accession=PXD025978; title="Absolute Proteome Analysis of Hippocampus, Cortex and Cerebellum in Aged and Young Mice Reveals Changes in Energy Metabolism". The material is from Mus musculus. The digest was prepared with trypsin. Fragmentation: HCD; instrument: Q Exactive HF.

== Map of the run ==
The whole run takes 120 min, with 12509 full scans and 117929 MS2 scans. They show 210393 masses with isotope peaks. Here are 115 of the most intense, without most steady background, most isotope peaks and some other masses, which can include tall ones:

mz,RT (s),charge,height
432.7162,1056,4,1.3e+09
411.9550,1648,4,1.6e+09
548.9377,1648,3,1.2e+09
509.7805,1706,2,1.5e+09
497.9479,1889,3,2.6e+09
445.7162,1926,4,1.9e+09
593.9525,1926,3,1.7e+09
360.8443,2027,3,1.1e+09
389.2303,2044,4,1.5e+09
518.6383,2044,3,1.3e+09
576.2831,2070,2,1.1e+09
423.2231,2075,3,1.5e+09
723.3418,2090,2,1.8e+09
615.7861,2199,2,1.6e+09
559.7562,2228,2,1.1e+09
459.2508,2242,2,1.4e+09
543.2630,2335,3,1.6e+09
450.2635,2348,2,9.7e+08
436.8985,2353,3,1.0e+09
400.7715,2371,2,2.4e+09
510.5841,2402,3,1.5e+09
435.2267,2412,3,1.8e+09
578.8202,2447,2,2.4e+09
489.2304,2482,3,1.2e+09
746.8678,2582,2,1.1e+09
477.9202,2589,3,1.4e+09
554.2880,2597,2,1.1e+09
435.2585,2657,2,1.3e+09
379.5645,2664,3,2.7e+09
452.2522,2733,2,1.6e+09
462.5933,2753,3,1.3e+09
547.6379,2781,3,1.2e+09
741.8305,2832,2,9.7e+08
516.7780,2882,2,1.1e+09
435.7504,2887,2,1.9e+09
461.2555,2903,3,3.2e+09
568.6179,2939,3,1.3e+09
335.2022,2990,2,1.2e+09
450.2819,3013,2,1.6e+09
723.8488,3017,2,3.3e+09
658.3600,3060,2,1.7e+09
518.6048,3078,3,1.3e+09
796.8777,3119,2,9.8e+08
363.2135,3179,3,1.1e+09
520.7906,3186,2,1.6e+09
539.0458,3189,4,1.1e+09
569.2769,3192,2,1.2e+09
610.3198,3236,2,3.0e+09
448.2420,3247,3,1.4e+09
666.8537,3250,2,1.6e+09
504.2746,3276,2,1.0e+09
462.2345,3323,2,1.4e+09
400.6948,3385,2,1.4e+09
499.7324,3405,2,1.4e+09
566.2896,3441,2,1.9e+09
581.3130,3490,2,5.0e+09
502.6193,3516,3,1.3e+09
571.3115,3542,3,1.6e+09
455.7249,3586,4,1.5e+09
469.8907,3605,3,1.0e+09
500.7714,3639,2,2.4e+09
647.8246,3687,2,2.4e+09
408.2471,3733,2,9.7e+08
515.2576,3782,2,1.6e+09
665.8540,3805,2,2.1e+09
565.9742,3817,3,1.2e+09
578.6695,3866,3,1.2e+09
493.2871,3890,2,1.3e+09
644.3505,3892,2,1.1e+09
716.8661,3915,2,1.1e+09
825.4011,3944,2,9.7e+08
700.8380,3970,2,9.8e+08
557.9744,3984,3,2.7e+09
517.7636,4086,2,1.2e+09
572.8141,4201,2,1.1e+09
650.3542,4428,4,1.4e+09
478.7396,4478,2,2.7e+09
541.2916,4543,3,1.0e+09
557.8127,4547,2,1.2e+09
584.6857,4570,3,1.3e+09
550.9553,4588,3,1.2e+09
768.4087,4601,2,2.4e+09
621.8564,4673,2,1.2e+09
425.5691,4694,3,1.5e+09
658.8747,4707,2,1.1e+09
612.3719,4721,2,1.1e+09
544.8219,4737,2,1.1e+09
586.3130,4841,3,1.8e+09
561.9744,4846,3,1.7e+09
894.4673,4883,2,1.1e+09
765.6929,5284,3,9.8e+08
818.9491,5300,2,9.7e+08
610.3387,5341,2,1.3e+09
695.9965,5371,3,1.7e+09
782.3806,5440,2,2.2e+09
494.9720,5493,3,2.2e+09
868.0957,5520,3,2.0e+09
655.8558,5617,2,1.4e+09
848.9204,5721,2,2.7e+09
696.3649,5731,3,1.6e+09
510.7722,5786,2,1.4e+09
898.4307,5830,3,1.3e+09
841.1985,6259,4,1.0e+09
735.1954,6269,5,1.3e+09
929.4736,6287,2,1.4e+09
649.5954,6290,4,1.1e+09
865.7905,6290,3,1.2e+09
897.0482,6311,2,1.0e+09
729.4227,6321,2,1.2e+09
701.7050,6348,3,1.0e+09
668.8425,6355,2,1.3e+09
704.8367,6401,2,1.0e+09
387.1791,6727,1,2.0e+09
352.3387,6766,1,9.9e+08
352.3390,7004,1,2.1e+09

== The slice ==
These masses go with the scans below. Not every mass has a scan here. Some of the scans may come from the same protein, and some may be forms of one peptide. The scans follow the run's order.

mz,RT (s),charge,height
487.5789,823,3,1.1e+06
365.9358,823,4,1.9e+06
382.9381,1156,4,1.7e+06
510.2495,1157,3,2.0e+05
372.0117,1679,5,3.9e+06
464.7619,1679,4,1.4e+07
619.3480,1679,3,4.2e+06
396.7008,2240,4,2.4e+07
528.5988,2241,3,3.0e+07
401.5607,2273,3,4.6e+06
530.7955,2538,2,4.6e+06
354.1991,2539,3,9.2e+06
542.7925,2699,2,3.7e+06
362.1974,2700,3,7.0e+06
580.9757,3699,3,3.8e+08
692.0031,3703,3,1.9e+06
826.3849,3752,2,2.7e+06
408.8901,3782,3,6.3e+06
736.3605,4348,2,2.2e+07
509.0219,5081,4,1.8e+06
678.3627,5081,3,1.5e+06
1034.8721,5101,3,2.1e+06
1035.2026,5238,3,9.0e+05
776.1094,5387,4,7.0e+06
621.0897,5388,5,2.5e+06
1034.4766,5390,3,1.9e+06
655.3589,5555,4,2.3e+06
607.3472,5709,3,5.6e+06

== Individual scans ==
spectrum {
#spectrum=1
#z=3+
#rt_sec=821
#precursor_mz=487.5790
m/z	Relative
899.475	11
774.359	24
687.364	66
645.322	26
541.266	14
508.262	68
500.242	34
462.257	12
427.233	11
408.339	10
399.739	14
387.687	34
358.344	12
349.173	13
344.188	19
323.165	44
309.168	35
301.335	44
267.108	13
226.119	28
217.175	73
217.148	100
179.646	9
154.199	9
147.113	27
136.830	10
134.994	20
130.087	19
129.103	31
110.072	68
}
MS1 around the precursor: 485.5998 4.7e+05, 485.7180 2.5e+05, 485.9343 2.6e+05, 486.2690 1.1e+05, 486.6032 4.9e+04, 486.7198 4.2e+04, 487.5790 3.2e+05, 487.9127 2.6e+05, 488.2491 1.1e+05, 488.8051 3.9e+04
Ions assigned:
mz,ion
147.113,y1 +K
349.173,y3 +SD
462.257,y4 +L
687.364,y6 +PQ
344.188,y6²⁺
508.262,b4
645.322,b5 +H
323.165,b5²⁺
774.359,b6 +E
387.687,b6²⁺
500.242,b8²⁺ +PQ
129.103,y1-H2O
130.087,y1-NH3
226.119,int(PQ)
267.108,int(HE)
541.266,int(PQLSD)
110.072,immonium H
Candidate: DRVHHEPQLSDK
Match confidence: 99%

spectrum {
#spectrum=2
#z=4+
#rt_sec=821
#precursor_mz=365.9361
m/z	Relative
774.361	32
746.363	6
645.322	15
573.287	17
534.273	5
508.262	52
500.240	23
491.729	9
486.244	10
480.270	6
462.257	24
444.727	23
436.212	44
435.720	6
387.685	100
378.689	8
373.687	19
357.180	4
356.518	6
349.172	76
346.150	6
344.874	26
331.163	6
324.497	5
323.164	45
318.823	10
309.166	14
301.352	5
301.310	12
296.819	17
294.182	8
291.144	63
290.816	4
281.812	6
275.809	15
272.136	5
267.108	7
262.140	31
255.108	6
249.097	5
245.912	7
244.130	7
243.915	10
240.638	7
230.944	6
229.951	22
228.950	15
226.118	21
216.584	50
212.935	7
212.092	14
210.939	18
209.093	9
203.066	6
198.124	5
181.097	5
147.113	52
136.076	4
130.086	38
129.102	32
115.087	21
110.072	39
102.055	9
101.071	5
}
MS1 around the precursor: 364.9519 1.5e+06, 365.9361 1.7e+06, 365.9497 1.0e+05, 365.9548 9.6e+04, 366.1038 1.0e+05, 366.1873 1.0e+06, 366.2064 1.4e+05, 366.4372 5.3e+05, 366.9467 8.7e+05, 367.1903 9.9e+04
The same neutral mass as scan 1, at another charge and at about the same time. The peaks in common include scan 1's b5, b5²⁺, b6, b6²⁺, b8²⁺, y1, y3 and y4.
Ions assigned:
mz,ion
147.113,y1 +K
262.140,y2 +D
349.172,y3 +S
462.257,y4 +L
272.136,b2 +DR
508.262,b4 +VH
645.322,b5 +H
323.164,b5²⁺
774.361,b6 +E
387.685,b6²⁺
436.212,b7²⁺ +P
291.144,b7³⁺
500.240,b8²⁺ +Q
129.102,y1-H2O
130.086,y1-NH3
244.130,y2-H2O
331.163,y3-H2O
573.287,y5-NH3
255.108,b2-NH3
491.729,b8-NH3²⁺
480.270,a4
198.124,int(PQ-CO)
203.066,int(SD)
226.118,int(PQ)
249.097,int(HE-H2O)
267.108,int(HE)
101.071,immonium Q
102.055,immonium E
110.072,immonium H
Candidate: DRVHHEPQLSDK
Match confidence: 99%

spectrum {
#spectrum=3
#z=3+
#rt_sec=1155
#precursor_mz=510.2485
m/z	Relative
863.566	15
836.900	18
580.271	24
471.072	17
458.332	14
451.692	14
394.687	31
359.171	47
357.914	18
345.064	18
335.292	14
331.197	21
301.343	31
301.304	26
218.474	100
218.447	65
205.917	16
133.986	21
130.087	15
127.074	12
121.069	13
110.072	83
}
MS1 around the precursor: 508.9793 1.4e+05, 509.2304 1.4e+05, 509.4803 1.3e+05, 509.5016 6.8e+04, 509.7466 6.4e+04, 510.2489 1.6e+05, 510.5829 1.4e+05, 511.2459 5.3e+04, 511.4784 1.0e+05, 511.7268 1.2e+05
Ions assigned:
mz,ion
331.197,y3 +PSK
580.271,b5
359.171,b6²⁺ +H
394.687,b7²⁺ +A
130.087,y1-NH3
110.072,immonium H
Candidate: HEEAIHAVACHPSK
Match confidence: 90%

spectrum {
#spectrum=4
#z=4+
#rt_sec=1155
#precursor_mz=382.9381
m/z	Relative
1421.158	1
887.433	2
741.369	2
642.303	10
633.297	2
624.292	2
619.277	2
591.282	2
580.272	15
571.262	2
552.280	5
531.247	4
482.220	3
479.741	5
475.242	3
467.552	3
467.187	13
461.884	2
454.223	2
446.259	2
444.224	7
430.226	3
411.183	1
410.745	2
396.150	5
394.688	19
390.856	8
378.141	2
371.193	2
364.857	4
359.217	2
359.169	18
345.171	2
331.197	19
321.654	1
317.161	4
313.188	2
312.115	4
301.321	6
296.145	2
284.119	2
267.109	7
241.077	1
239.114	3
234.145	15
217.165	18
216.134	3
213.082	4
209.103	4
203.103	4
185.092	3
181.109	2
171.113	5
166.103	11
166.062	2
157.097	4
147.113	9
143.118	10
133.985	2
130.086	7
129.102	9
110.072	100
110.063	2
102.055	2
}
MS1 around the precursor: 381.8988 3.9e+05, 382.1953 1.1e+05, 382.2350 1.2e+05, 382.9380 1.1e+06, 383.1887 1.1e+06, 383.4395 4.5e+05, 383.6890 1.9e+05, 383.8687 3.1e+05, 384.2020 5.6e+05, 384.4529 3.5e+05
Same neutral mass as scan 3, at another charge and at about the same time. Shared peaks include that scan's b5, b6²⁺, b7²⁺ and y3.
Ions assigned:
mz,ion
147.113,y1 +K
234.145,y2 +S
331.197,y3 +P
166.103,y3²⁺
571.262,y5 +CH
642.303,y6 +A
321.654,y6²⁺
741.369,y7 +V
371.193,y7²⁺
475.242,y9²⁺ +HA
317.161,y9³⁺
267.109,b2 +HE
396.150,b3 +E
467.187,b4 +A
580.272,b5 +I
359.169,b6²⁺ +H
394.688,b7²⁺ +A
887.433,b8 +V
444.224,b8²⁺
479.741,b9²⁺ +A
531.247,b10²⁺ +C
129.102,y1-H2O
130.086,y1-NH3
216.134,y2-H2O
313.188,y3-H2O
157.097,y3-H2O²⁺
624.292,y6-H2O
378.141,b3-H2O
239.114,a2
552.280,a5
143.118,int(AV-CO)
171.113,int(AV)
181.109,int(HA-CO)
185.092,int(PS)
209.103,int(HA)
213.082,int(CH-CO)
241.077,int(CH)
312.115,int(ACH)
411.183,int(VACH)
102.055,immonium E
110.072,immonium H
Candidate: HEEAIHAVACHPSK
Match confidence: 99%

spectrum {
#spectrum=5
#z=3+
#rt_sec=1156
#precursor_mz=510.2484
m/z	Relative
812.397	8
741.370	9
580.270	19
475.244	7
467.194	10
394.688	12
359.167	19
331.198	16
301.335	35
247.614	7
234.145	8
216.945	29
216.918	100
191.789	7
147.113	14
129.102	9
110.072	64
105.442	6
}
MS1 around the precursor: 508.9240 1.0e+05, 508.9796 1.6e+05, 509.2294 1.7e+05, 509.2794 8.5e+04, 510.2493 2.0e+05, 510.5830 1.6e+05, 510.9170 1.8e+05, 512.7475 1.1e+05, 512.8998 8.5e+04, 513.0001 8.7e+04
Same neutral mass as scan 4, at another charge and at about the same time. Shared peaks include that scan's b5, b6²⁺, b7²⁺, y1, y2, y3, y7 and y9²⁺.
Ions assigned:
mz,ion
147.113,y1 +K
234.145,y2 +S
331.198,y3 +P
741.370,y7
812.397,y8 +A
475.244,y9²⁺ +H
467.194,b4
580.270,b5 +I
359.167,b6²⁺ +H
394.688,b7²⁺ +A
129.102,y1-H2O
110.072,immonium H
Candidate: HEEAIHAVACHPSK
Match confidence: 99%

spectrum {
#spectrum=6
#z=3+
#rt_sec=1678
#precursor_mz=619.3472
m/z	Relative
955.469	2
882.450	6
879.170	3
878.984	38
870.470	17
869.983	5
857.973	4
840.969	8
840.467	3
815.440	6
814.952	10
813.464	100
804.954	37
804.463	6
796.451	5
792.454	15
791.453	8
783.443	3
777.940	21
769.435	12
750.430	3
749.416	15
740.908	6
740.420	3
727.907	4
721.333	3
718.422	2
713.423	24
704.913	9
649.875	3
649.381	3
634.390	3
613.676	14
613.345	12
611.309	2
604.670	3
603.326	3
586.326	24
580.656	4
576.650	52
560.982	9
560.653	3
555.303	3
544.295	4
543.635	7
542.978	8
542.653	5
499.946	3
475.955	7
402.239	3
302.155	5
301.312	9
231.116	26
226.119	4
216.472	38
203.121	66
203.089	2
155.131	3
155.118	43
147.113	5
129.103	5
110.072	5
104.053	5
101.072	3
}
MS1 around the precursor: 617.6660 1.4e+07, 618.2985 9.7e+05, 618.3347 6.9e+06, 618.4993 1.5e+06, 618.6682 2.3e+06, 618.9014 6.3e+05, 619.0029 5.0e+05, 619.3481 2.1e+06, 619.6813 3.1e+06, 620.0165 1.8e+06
Ions assigned:
mz,ion
147.113,y1 +K
402.239,y4 +PGT
634.390,y11²⁺
713.423,y13²⁺ +GT
777.940,y14²⁺ +E
813.464,y15²⁺ +A
878.984,y16²⁺ +M
586.326,y16³⁺
231.116,b2 +VM
302.155,b3 +A
727.907,b13²⁺
129.103,y1-H2O
704.913,y13-NH3²⁺
769.435,y14-NH3²⁺
804.463,y15-H2O²⁺
869.983,y16-H2O²⁺
870.470,y16-NH3²⁺
203.121,a2
613.345,prec-H2O³⁺
613.676,prec-NH3³⁺
104.053,immonium M
Candidate: VMAEGTAVLRRNRPGTK
Match confidence: 99%

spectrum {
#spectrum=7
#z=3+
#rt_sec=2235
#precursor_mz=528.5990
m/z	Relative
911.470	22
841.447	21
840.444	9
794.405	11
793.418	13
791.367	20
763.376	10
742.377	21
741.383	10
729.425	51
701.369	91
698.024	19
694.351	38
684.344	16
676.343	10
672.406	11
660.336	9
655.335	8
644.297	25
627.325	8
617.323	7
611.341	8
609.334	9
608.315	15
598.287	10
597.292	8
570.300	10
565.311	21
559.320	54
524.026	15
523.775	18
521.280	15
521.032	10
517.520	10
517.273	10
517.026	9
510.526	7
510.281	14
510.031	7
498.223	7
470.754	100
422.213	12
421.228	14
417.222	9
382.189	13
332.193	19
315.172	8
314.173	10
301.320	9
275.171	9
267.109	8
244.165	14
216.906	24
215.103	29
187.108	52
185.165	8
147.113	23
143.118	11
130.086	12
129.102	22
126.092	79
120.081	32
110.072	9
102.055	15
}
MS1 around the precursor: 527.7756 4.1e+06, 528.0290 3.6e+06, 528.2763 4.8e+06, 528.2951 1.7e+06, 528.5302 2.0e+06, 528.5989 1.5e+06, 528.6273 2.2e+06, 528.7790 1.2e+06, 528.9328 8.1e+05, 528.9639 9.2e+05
Ions assigned:
mz,ion
147.113,y1 +K
565.311,y4 +FRD
694.351,y5 +E
793.418,y6 +V
470.754,y7²⁺ +F
644.297,b5
791.367,b6 +F
129.102,y1-H2O
130.086,y1-NH3
676.343,y5-H2O
498.223,b4-H2O
763.376,a6
102.055,immonium E
120.081,immonium F
Candidate: TEREQFVEFRDK
Match confidence: 90%

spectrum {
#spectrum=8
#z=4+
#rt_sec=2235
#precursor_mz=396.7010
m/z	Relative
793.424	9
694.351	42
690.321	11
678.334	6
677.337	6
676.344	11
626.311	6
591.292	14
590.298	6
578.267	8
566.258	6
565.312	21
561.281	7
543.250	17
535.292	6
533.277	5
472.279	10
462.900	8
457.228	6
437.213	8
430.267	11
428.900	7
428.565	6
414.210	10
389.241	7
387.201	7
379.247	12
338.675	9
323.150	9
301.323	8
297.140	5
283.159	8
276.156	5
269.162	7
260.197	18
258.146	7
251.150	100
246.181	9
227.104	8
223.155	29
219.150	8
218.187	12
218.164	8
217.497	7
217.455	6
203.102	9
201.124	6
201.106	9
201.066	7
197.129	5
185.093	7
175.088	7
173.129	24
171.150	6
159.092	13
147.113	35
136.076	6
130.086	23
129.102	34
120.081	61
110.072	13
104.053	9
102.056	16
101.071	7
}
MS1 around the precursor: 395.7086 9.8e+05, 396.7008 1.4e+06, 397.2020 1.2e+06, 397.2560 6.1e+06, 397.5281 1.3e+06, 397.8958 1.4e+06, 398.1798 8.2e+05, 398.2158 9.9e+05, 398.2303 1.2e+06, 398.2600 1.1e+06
Same neutral mass as scan 7, in a different charge state and at about the same time. Recurring here: that scan's y1, y4, y5 and y6.
Ions assigned:
mz,ion
147.113,y1 +K
565.312,y4 +FRD
283.159,y4²⁺
694.351,y5 +E
793.424,y6 +V
387.201,b3 +TER
129.102,y1-H2O
130.086,y1-NH3
676.344,y5-H2O
338.675,y5-H2O²⁺
590.298,y9-H2O²⁺
437.213,b7-NH3²⁺
203.102,a2
414.210,int(REQ)
543.250,int(EREQ)
561.281,int(REQF)
101.071,immonium Q
102.056,immonium E
120.081,immonium F
Candidate: TEREQFVEFRDK
Match confidence: 99%

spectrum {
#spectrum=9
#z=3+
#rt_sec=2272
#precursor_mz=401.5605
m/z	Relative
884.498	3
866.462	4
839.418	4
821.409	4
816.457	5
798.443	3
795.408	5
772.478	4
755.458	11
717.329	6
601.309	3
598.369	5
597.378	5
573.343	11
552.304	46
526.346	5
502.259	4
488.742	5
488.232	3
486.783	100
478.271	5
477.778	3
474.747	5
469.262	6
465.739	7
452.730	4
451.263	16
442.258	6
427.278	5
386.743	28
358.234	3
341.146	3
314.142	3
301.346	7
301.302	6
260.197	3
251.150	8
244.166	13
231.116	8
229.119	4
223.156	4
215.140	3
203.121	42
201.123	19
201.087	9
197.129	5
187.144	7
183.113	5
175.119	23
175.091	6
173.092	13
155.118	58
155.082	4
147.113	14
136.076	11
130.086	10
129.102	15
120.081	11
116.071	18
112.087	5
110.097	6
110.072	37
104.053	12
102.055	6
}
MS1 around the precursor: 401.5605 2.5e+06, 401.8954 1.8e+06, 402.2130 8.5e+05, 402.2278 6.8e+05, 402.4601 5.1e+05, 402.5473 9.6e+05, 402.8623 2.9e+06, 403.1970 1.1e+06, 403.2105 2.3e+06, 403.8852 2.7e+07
Against scan 6, the neutral mass is about 653.36 Da lighter. Shared peaks include that scan's b2. Shifted by that mass, divided by the ion's charge: that scan's y13²⁺ to 386.743 (y7²⁺ here), y14²⁺ to 451.263 (y8²⁺ here), y15²⁺ to 486.783 (y9²⁺ here), y16²⁺ to 552.304 (y10²⁺ here).
Ions assigned:
mz,ion
175.119,y1 +R
358.234,y6²⁺
772.478,y7 +G
386.743,y7²⁺
451.263,y8²⁺ +E
486.783,y9²⁺ +A
552.304,y10²⁺ +M
231.116,b2 +VM
427.278,y3-NH3
526.346,y4-NH3
597.378,y5-NH3
755.458,y7-NH3
884.498,y8-NH3
442.258,y8-H2O²⁺
477.778,y9-H2O²⁺
478.271,y9-NH3²⁺
203.121,a2
155.082,int(TA-H2O)
173.092,int(TA)
201.087,int(AE)
102.055,immonium E
104.053,immonium M
112.087,immonium R-NH3
Candidate: VMAEGTAVLRR
Match confidence: 99%

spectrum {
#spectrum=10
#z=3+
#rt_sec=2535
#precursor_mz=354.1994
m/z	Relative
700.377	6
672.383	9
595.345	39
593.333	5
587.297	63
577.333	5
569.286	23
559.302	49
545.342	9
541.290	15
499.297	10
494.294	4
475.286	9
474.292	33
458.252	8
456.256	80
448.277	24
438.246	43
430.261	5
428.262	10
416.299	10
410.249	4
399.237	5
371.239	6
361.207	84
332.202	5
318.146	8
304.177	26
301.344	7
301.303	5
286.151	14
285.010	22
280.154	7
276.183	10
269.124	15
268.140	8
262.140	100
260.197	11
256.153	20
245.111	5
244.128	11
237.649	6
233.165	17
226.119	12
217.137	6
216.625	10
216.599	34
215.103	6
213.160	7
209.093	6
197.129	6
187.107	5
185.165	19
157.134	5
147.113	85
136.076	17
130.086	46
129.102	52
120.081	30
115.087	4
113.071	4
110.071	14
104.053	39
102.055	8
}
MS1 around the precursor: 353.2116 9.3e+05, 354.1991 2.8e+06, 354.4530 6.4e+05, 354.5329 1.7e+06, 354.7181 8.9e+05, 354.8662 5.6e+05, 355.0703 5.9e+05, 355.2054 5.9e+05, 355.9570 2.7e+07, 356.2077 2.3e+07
Ions assigned:
mz,ion
147.113,y1 +K
262.140,y2 +D
361.207,y3 +V
474.292,y4 +I
237.649,y4²⁺
286.151,b2 +ER
399.237,b3 +L
456.256,b4 +G
587.297,b5 +M
700.377,b6 +I
129.102,y1-H2O
130.086,y1-NH3
244.128,y2-H2O
245.111,y2-NH3
268.140,b2-H2O
269.124,b2-NH3
438.246,b4-H2O
569.286,b5-H2O
102.055,a1
371.239,a3
428.262,a4
559.302,a5
672.383,a6
185.165,int(IV-CO)
187.107,int(VD-CO)
213.160,int(IV)
215.103,int(VD)
458.252,int(RLGM)
104.053,immonium M
Candidate: ERLGMIVDK
Match confidence: 99%

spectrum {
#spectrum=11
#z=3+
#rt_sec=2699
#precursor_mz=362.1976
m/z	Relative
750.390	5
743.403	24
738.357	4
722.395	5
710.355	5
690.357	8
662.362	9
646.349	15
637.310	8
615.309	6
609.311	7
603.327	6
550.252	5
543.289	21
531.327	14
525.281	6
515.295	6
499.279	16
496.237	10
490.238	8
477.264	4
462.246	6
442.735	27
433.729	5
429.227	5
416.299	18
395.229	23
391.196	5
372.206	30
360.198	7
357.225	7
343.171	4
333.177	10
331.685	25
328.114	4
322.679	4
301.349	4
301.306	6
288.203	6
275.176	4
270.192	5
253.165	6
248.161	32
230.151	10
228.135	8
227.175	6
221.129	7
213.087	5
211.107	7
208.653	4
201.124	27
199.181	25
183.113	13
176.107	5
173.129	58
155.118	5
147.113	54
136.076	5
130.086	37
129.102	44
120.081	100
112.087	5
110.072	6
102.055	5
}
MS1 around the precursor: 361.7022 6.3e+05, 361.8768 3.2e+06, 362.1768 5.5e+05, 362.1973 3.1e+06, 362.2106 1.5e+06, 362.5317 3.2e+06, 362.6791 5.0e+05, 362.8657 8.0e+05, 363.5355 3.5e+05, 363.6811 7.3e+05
Ions assigned:
mz,ion
147.113,y1 +K
248.161,y2 +T
395.229,y3 +F
442.735,y7²⁺
499.279,y8²⁺ +L
201.124,b2 +SL
357.225,b3 +R
543.289,b5 +EG
690.357,b6 +F
129.102,y1-H2O
130.086,y1-NH3
230.151,y2-H2O
710.355,y6-H2O
433.729,y7-H2O²⁺
183.113,b2-H2O
525.281,b5-H2O
173.129,a2
515.295,a5
662.362,a6
270.192,int(LR)
343.171,int(REG)
490.238,int(REGF)
102.055,immonium E
112.087,immonium R-NH3
120.081,immonium F
Candidate: SLREGFFTK
Match confidence: 99%
Looks chimeric with: LLNPDDLRK [z=3] - b2 227.175, y3 416.299, y4 531.327, y5 646.349, y6 743.403

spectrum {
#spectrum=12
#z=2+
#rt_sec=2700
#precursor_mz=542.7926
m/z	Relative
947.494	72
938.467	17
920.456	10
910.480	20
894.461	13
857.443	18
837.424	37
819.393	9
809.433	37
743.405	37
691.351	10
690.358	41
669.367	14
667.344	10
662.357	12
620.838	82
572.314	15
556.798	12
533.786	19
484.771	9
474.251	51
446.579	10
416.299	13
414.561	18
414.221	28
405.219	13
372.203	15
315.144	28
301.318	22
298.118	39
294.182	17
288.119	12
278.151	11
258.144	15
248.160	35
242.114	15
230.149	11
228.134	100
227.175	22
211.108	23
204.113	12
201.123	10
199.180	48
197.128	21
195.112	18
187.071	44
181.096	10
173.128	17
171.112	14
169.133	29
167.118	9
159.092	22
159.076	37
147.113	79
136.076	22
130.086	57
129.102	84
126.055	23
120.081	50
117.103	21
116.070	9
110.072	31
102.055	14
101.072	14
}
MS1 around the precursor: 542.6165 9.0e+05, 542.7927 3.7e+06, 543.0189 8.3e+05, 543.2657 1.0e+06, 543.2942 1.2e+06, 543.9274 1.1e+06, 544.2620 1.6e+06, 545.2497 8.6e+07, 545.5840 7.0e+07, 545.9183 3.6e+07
Same neutral mass as scan 11, at another charge and at about the same time. Shared peaks include that scan's b2, b6, y1 and y2.
Ions assigned:
mz,ion
147.113,y1 +K
248.160,y2 +T
201.123,b2 +SL
690.358,b6
837.424,b7 +F
938.467,b8 +T
129.102,y1-H2O
130.086,y1-NH3
230.149,y2-H2O
920.456,b8-H2O
173.128,a2
662.357,a6
809.433,a7
910.480,a8
533.786,prec-H2O²⁺
102.055,immonium E
120.081,immonium F
Candidate: SLREGFFTK
Match confidence: 95%

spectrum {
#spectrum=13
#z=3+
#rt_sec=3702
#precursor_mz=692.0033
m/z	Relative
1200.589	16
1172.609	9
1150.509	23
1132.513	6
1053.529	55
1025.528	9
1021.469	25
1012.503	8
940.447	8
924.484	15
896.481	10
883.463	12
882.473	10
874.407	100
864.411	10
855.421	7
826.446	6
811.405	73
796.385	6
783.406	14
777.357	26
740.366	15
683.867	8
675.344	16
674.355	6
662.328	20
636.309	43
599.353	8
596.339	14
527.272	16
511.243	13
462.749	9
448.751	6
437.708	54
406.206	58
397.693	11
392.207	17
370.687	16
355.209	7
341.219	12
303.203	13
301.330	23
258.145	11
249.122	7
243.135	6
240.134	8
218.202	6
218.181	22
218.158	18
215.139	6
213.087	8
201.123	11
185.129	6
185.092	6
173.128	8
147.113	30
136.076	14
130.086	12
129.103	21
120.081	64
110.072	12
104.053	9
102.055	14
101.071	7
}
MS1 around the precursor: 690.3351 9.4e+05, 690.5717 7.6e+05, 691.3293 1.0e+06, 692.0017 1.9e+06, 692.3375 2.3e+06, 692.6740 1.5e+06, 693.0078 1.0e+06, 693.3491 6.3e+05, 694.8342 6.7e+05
Ions assigned:
mz,ion
147.113,y1 +K
341.219,y3 +PP
1021.469,y10
1150.509,y11 +E
511.243,b5
811.405,b8 +TAQ
924.484,b9 +L
1053.529,b10 +E
129.103,y1-H2O
130.086,y1-NH3
1132.513,y11-H2O
896.481,a9
1025.528,a10
101.071,immonium Q
102.055,immonium E
110.072,immonium H
Candidate: VPEGQTAQLECNATGHPPPK
Match confidence: 90%

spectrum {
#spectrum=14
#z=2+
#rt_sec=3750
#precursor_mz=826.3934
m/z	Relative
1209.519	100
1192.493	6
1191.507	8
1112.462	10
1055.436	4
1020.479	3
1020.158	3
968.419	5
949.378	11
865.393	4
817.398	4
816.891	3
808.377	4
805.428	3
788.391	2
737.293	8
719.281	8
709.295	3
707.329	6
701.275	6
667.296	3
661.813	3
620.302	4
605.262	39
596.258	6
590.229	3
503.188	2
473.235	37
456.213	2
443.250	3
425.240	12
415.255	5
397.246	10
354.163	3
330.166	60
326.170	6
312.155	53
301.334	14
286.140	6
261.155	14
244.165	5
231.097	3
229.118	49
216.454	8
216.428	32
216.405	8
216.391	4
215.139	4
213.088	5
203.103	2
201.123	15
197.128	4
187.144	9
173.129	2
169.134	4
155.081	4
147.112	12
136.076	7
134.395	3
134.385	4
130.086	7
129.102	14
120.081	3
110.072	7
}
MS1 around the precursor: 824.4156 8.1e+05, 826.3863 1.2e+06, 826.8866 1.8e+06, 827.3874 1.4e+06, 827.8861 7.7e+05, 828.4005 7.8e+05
Ions assigned:
mz,ion
147.112,y1 +K
261.155,y2 +N
473.235,y4 +PD
620.302,y5 +F
707.329,y6 +S
808.377,y7 +T
865.393,y8 +G
968.419,y9 +C
1055.436,y10 +S
1112.462,y11 +G
1209.519,y12 +P
605.262,y12²⁺
661.813,y13²⁺ +L
229.118,b2 +VE
330.166,b3 +T
443.250,b4 +L
129.102,y1-H2O
130.086,y1-NH3
456.213,y4-NH3
1191.507,y12-H2O
1192.493,y12-NH3
596.258,y12-H2O²⁺
312.155,b3-H2O
425.240,b4-H2O
201.123,a2
415.255,a4
155.081,int(PG)
187.144,int(TL-CO)
197.128,int(TL-H2O)
203.103,int(ET-CO)
213.088,int(PD)
215.139,int(TL)
231.097,int(ET)
503.188,int(PGSCGT)
120.081,immonium F
Candidate: VETLPGSCGTSFPDNK
Match confidence: 90%

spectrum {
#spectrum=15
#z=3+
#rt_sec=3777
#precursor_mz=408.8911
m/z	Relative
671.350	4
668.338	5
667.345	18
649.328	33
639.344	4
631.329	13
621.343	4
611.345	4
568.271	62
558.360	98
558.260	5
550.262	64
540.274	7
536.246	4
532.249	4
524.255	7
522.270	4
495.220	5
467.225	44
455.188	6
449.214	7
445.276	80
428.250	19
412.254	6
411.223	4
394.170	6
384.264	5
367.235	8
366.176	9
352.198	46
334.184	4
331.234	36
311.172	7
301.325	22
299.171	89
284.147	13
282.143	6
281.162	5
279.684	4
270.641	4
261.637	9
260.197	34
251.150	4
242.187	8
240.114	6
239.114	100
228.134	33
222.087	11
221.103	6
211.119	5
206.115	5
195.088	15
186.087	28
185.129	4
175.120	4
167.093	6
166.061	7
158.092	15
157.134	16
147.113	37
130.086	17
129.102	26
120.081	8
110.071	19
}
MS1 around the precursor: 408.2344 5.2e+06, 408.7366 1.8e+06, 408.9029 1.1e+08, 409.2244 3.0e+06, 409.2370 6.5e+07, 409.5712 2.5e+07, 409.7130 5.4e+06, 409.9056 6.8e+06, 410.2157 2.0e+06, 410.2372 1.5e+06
Ions assigned: none made
Candidate: no reliable match
Some peaks fit a peptide that may have been co-isolated: THIDTVINALK [z=3] - y1 147.113, b2 239.114, y2 260.197, y3 331.234, b3 352.198, y4 445.276, b4 467.225, y5 558.360, b5 568.271, b6 667.345

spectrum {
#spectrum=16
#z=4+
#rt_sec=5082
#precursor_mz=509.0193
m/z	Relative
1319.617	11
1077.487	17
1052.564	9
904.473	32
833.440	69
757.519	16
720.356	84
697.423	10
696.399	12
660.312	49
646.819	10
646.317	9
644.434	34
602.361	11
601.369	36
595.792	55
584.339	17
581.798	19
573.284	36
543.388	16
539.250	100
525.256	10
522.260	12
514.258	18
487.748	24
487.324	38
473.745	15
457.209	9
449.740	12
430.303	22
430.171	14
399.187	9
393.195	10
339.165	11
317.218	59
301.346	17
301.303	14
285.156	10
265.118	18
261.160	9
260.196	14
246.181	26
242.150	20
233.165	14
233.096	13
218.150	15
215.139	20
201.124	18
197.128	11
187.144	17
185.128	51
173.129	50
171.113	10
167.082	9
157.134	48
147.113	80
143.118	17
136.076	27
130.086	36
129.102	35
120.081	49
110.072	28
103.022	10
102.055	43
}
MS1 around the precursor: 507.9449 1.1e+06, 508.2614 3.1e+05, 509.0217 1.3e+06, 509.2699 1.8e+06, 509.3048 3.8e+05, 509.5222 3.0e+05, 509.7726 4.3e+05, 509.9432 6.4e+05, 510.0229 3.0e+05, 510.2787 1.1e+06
Ions assigned:
mz,ion
147.113,y1 +K
246.181,y2 +V
317.218,y3 +A
430.303,y4 +L
487.324,y5 +G
601.369,y6 +N
430.171,b3 +YEH
487.748,b7²⁺
1077.487,b8 +C
539.250,b8²⁺
595.792,b9²⁺ +L
1319.617,b10 +E
660.312,b10²⁺
129.102,y1-H2O
130.086,y1-NH3
584.339,y6-NH3
697.423,y7-NH3
265.118,a2
143.118,int(GL-CO)
157.134,int(LA-CO)
171.113,int(GL)
185.128,int(LA)
242.150,int(GLA)
285.156,int(LNG)
102.055,immonium E
110.072,immonium H
120.081,immonium F
136.076,immonium Y
Candidate: YEHLRQFCLELNGLAVK
Match confidence: 99%

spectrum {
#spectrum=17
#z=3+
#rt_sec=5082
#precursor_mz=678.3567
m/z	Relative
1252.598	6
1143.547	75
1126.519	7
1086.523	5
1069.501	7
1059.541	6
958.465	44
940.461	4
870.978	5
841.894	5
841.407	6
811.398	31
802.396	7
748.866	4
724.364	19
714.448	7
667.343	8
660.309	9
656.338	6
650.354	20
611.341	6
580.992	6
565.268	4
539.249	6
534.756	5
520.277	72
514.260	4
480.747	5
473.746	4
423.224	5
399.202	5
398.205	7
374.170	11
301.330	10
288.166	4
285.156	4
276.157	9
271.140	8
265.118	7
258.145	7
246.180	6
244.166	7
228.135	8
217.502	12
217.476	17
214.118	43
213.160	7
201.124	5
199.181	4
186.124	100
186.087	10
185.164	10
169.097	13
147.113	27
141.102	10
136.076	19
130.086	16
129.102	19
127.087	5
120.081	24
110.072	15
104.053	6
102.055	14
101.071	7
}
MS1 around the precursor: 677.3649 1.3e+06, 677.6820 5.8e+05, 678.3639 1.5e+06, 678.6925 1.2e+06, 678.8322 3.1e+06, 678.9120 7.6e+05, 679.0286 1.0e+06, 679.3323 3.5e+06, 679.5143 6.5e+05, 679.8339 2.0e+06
The same neutral mass as scan 16, at another charge and at about the same time. Shared peaks include scan 16's b8²⁺, b10²⁺, y1 and y2.
Ions assigned:
mz,ion
147.113,y1 +K
246.180,y2 +V
244.166,y5²⁺ +GLA
714.448,y7 +LN
870.978,y15²⁺
580.992,y15³⁺
539.249,b8²⁺
660.309,b10²⁺ +LE
802.396,b13²⁺ +LNG
129.102,y1-H2O
130.086,y1-NH3
265.118,a2
101.071,immonium Q
102.055,immonium E
110.072,immonium H
120.081,immonium F
136.076,immonium Y
Candidate: YEHLRQFCLELNGLAVK
Match confidence: 90%

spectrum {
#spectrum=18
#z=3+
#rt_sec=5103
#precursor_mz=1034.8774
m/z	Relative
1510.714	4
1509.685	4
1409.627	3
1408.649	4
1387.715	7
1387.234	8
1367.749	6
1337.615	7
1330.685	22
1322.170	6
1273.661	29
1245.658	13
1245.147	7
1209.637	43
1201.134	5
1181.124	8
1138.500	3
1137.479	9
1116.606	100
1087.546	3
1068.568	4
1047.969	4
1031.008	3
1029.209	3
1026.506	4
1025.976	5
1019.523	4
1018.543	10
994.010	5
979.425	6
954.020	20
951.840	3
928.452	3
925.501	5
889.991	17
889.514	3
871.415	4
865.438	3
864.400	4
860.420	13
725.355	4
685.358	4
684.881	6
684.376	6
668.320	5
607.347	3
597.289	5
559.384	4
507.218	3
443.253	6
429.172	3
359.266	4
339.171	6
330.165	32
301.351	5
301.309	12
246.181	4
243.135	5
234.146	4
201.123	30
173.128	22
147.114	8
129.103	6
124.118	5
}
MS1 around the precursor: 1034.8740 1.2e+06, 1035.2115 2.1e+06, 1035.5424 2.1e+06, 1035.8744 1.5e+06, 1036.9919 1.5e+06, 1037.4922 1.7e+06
Ions assigned:
mz,ion
147.114,y1 +K
246.181,y2 +V
359.266,y3 +L
559.384,y5 +SL
889.514,y9
1116.606,y12 +GGL
607.347,y13²⁺ +P
1367.749,y15 +PG
684.376,y15²⁺
889.991,y19²⁺
925.501,y20²⁺ +A
954.020,y21²⁺ +G
1018.543,y22²⁺ +E
1181.124,y25²⁺ +EPV
1209.637,y26²⁺ +G
1245.147,y27²⁺ +A
1273.661,y28²⁺ +G
1330.685,y29²⁺ +N
1387.234,y30²⁺ +L
201.123,b2 +SL
330.165,b3 +E
443.253,b4 +L
685.358,b7 +NGA
871.415,b9 +GE
994.010,b21²⁺
129.103,y1-H2O
1201.134,y26-NH3²⁺
1322.170,y29-NH3²⁺
597.289,b6-NH3
668.320,b7-NH3
725.355,b8-NH3
173.128,a2
1029.209,prec-NH3³⁺
243.135,int(LE)
684.881,y15²⁺ iso1
1245.658,y27²⁺ iso1
Candidate: SLELNGAGEPVEGAPRASPGPGGLSGGESLLVK
Match confidence: 99%

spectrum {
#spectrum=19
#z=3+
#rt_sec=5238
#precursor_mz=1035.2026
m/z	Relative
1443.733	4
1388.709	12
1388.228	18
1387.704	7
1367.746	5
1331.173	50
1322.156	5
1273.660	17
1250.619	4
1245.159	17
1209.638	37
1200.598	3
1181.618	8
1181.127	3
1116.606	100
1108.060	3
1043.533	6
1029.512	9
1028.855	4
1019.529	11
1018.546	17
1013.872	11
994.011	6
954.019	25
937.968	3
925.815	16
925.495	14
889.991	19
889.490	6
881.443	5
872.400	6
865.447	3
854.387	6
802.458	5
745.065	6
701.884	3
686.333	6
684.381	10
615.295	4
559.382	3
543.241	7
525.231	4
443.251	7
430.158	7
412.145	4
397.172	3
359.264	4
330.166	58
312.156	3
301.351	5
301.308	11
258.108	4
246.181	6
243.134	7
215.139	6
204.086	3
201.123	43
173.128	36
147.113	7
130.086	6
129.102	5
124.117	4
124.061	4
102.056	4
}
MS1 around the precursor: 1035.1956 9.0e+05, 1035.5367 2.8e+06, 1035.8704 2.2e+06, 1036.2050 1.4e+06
Against scan 18, the neutral mass is about 0.98 Da heavier. Shared peaks include scan 18's y19²⁺, y20²⁺, y21²⁺, y22²⁺, y25²⁺, y26²⁺, y27²⁺ and y28²⁺. Shifted by that mass, divided by the ion's charge: scan 18's b7 to 686.333, b9 to 872.400, y29²⁺ to 1331.173, y30²⁺ to 1387.704.
Ions assigned:
mz,ion
147.113,y1 +K
246.181,y2 +V
359.264,y3 +L
559.382,y5 +SL
802.458,y8 +GGE
889.490,y9 +S
1116.606,y12 +GGL
1367.746,y15 +PGP
684.381,y15²⁺
889.991,y19²⁺
925.495,y20²⁺ +A
954.019,y21²⁺ +G
1018.546,y22²⁺ +E
1181.127,y25²⁺ +EPV
1209.638,y26²⁺ +G
1245.159,y27²⁺ +A
1273.660,y28²⁺ +G
1331.173,y29²⁺ +N[+0.9840]
1387.704,y30²⁺ +L
201.123,b2 +SL
330.166,b3 +E
443.251,b4 +L
615.295,b6 +N[+0.9840]G
686.333,b7 +A
872.400,b9 +GE
1108.060,b24²⁺
129.102,y1-H2O
130.086,y1-NH3
1322.156,y29-H2O²⁺
1443.733,y31-NH3²⁺
312.156,b3-H2O
854.387,b9-H2O
173.128,a2
1029.512,prec-NH3³⁺
215.139,int(LE-CO)
243.134,int(LE)
258.108,int(AGE)
102.056,immonium E
Candidate: SLELN[+0.9840]GAGEPVEGAPRASPGPGGLSGGESLLVK
Match confidence: 99%

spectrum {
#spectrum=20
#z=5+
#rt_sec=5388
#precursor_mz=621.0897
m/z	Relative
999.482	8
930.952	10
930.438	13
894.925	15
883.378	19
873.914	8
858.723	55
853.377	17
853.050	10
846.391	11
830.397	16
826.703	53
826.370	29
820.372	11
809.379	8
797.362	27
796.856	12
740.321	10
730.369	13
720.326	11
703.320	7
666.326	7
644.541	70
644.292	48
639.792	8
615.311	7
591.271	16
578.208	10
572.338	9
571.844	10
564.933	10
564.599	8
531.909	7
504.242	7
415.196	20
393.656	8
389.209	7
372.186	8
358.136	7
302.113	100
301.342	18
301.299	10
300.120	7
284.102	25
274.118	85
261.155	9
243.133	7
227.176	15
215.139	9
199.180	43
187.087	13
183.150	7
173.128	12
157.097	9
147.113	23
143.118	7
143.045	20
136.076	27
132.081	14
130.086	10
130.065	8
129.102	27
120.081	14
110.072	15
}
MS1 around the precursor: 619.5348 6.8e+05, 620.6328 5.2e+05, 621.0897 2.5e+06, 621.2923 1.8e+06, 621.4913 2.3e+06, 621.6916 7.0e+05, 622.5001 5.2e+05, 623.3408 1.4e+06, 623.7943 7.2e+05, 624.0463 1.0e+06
Ions assigned:
mz,ion
147.113,y1 +K
261.155,y2 +N
389.209,y3 +Q
504.242,y4 +D
591.271,y5 +S
720.326,y6 +E
883.378,y7 +Y
730.369,y12²⁺
830.397,y14²⁺ +AE
894.925,y15²⁺ +E
930.438,y16²⁺ +A
666.326,y17³⁺ +H
797.362,y20³⁺ +DYD
826.370,y21³⁺ +S
858.723,y22³⁺ +P
302.113,b2 +DW
415.196,b3 +I
129.102,y1-H2O
130.086,y1-NH3
372.186,y3-NH3
284.102,b2-H2O
809.379,b7-H2O
274.118,a2
199.180,int(IL-CO)
227.176,int(IL)
300.120,int(PSD)
358.136,int(DQN)
578.208,int(PSDYD)
110.072,immonium H
136.076,immonium Y
826.703,y21³⁺ iso1
Candidate: DWILPSDYDHAEAEARHLVYESDQNK
Match confidence: 99%

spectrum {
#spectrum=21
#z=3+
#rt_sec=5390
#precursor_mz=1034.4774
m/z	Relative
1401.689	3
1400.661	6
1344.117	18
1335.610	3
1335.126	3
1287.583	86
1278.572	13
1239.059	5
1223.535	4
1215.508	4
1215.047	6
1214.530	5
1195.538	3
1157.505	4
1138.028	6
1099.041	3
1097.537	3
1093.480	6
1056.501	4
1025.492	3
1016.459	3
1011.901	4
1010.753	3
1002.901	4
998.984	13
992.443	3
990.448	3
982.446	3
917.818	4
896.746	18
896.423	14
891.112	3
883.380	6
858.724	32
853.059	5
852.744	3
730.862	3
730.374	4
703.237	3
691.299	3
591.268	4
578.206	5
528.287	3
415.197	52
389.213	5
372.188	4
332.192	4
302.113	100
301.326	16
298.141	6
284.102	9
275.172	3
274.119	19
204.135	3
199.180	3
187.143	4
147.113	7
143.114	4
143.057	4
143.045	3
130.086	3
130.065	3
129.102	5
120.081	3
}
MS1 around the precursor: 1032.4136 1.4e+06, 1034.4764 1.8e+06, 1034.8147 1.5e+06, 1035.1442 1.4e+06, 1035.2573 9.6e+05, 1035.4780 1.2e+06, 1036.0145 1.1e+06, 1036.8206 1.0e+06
Same neutral mass as scan 20, at another charge and at about the same time. The peaks in common include that scan's b2, b3, y1, y3, y5, y7 and y12²⁺.
Ions assigned:
mz,ion
147.113,y1 +K
389.213,y3 +QN
591.268,y5 +SD
883.380,y7 +YE
982.446,y8 +V
730.374,y12²⁺
998.984,y17²⁺
1056.501,y18²⁺ +D
1138.028,y19²⁺ +Y
1195.538,y20²⁺ +D
1239.059,y21²⁺ +S
1287.583,y22²⁺ +P
1344.117,y23²⁺ +L
896.423,y23³⁺
1400.661,y24²⁺ +I
302.113,b2 +DW
415.197,b3 +I
528.287,b4 +L
990.448,b8
129.102,y1-H2O
130.086,y1-NH3
372.188,y3-NH3
1278.572,y22-H2O²⁺
1335.126,y23-H2O²⁺
1335.610,y23-NH3²⁺
284.102,b2-H2O
274.119,a2
578.206,int(PSDYD)
Candidate: DWILPSDYDHAEAEARHLVYESDQNK
Match confidence: 99%

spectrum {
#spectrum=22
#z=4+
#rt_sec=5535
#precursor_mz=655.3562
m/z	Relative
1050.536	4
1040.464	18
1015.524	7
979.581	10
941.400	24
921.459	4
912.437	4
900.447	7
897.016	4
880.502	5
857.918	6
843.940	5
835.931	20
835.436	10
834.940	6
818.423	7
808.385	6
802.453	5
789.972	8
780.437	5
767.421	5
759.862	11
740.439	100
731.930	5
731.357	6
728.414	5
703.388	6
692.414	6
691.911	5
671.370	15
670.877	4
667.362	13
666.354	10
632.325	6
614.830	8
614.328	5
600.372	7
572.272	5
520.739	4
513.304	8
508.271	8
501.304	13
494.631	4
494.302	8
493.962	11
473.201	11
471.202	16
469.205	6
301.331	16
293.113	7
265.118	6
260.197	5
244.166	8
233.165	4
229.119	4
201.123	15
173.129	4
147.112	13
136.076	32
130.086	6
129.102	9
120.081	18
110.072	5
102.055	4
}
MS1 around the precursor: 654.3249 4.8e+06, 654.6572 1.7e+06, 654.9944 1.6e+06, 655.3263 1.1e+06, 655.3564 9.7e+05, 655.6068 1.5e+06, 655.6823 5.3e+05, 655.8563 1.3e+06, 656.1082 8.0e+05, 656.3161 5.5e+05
Ions assigned:
mz,ion
147.112,y1 +K
260.197,y2 +L
501.304,y5 +GPS
600.372,y6 +V
691.911,y13²⁺
740.439,y14²⁺ +P
493.962,y14³⁺
789.972,y15²⁺ +V
897.016,y17²⁺ +DV
469.205,b4
941.400,b8
471.202,b8²⁺
1040.464,b9 +V
520.739,b9²⁺
129.102,y1-H2O
130.086,y1-NH3
731.930,y14-NH3²⁺
1050.536,b19-H2O²⁺
173.129,int(SL-CO)
201.123,int(SL)
473.201,int(PPYD)
572.272,int(PPYDV)
102.055,immonium E
110.072,immonium H
136.076,immonium Y
692.414,y13²⁺ iso1
Candidate: TEHTPPYDVVPSMRPVVLVGPSLK
Match confidence: 90%

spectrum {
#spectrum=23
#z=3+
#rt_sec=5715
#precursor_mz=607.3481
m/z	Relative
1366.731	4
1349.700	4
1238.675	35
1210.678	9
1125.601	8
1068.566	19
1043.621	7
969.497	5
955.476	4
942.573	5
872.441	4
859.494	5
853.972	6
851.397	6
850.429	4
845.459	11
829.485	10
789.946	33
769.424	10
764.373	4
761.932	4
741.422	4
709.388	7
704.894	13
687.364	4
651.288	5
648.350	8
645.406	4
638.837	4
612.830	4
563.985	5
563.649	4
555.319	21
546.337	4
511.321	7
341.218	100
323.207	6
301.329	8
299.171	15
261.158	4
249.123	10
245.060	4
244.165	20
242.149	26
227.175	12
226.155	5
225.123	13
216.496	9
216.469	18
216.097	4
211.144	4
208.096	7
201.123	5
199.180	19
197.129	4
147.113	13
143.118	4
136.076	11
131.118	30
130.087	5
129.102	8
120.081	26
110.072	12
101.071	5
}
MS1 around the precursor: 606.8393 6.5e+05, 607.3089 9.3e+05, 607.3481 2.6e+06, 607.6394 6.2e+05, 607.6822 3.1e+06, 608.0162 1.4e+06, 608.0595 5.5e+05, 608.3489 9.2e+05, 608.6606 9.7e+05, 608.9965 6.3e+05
Ions assigned:
mz,ion
147.113,y1 +K
244.165,y2 +P
341.218,y3 +P
511.321,y5 +GL
555.319,y10²⁺
612.830,y11²⁺ +D
648.350,y12²⁺ +A
704.894,y13²⁺ +L
789.946,y15²⁺ +GI
853.972,y16²⁺ +Q
242.149,b2 +LQ
299.171,b3 +G
1366.731,b13
129.102,y1-H2O
130.087,y1-NH3
226.155,y2-H2O
323.207,y3-H2O
845.459,y16-NH3²⁺
225.123,b2-NH3
1349.700,b13-NH3
199.180,int(IL-CO)
211.144,int(LP)
227.175,int(IL)
101.071,immonium Q
Candidate: LQGILADLRDVDGLPPK
Match confidence: 99%

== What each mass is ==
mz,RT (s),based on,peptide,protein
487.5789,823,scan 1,DRVHHEPQLSDK,Calu
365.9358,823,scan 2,DRVHHEPQLSDK,Calu
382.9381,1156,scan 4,HEEAIHAVACHPSK,Strn4
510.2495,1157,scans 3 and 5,HEEAIHAVACHPSK,Strn4
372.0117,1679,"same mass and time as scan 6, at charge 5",VMAEGTAVLRRNRPGTK,Mob4
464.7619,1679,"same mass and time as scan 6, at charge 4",VMAEGTAVLRRNRPGTK,Mob4
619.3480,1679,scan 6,VMAEGTAVLRRNRPGTK,Mob4
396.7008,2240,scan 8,TEREQFVEFRDK,Calu
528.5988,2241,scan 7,TEREQFVEFRDK,Calu
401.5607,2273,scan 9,VMAEGTAVLRR,Mob4
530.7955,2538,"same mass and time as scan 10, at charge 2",ERLGMIVDK,a variant or close relative of Calu
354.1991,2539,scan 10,ERLGMIVDK,a variant or close relative of Calu
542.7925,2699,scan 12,SLREGFFTK,Fbxo6
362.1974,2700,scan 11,SLREGFFTK,Fbxo6
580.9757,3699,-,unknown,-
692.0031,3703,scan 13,VPEGQTAQLECNATGHPPPK,Hmcn2
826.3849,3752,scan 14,VETLPGSCGTSFPDNK,Fbxo6
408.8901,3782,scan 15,unknown,-
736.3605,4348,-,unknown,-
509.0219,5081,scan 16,YEHLRQFCLELNGLAVK,Mob4
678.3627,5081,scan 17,YEHLRQFCLELNGLAVK,Mob4
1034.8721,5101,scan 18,SLELNGAGEPVEGAPRASPGPGGLSGGESLLVK,Strn4
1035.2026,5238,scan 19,SLELN[+0.9840]GAGEPVEGAPRASPGPGGLSGGESLLVK,Strn4
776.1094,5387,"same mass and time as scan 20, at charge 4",DWILPSDYDHAEAEARHLVYESDQNK,Calu
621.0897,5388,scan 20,DWILPSDYDHAEAEARHLVYESDQNK,Calu
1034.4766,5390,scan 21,DWILPSDYDHAEAEARHLVYESDQNK,Calu
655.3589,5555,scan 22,TEHTPPYDVVPSMRPVVLVGPSLK,Cacnb2
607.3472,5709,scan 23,LQGILADLRDVDGLPPK,Strn4

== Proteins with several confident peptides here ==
- Scans 1, 2, 7, 8, 10, 20 and 21: 4 peptides of Calumenin (Calu, O35887) or of its close relatives.
- Scans 3, 4, 5, 18, 19 and 23: 3 peptides of Striatin-4 (Strn4, P58404). These scans cover residues 206-238, 353-369 and 731-744 of its 760 residues.
- Scans 6, 9, 16 and 17: 3 peptides of MOB-like protein phocein (Mob4, Q6PEB6). These scans cover residues 2-18 and 71-87 of its 225 residues.
- Scans 11, 12 and 14: 2 peptides of F-box only protein 6 (Fbxo6, Q9QZN4). These scans cover residues 49-57 and 104-119 of its 295 residues.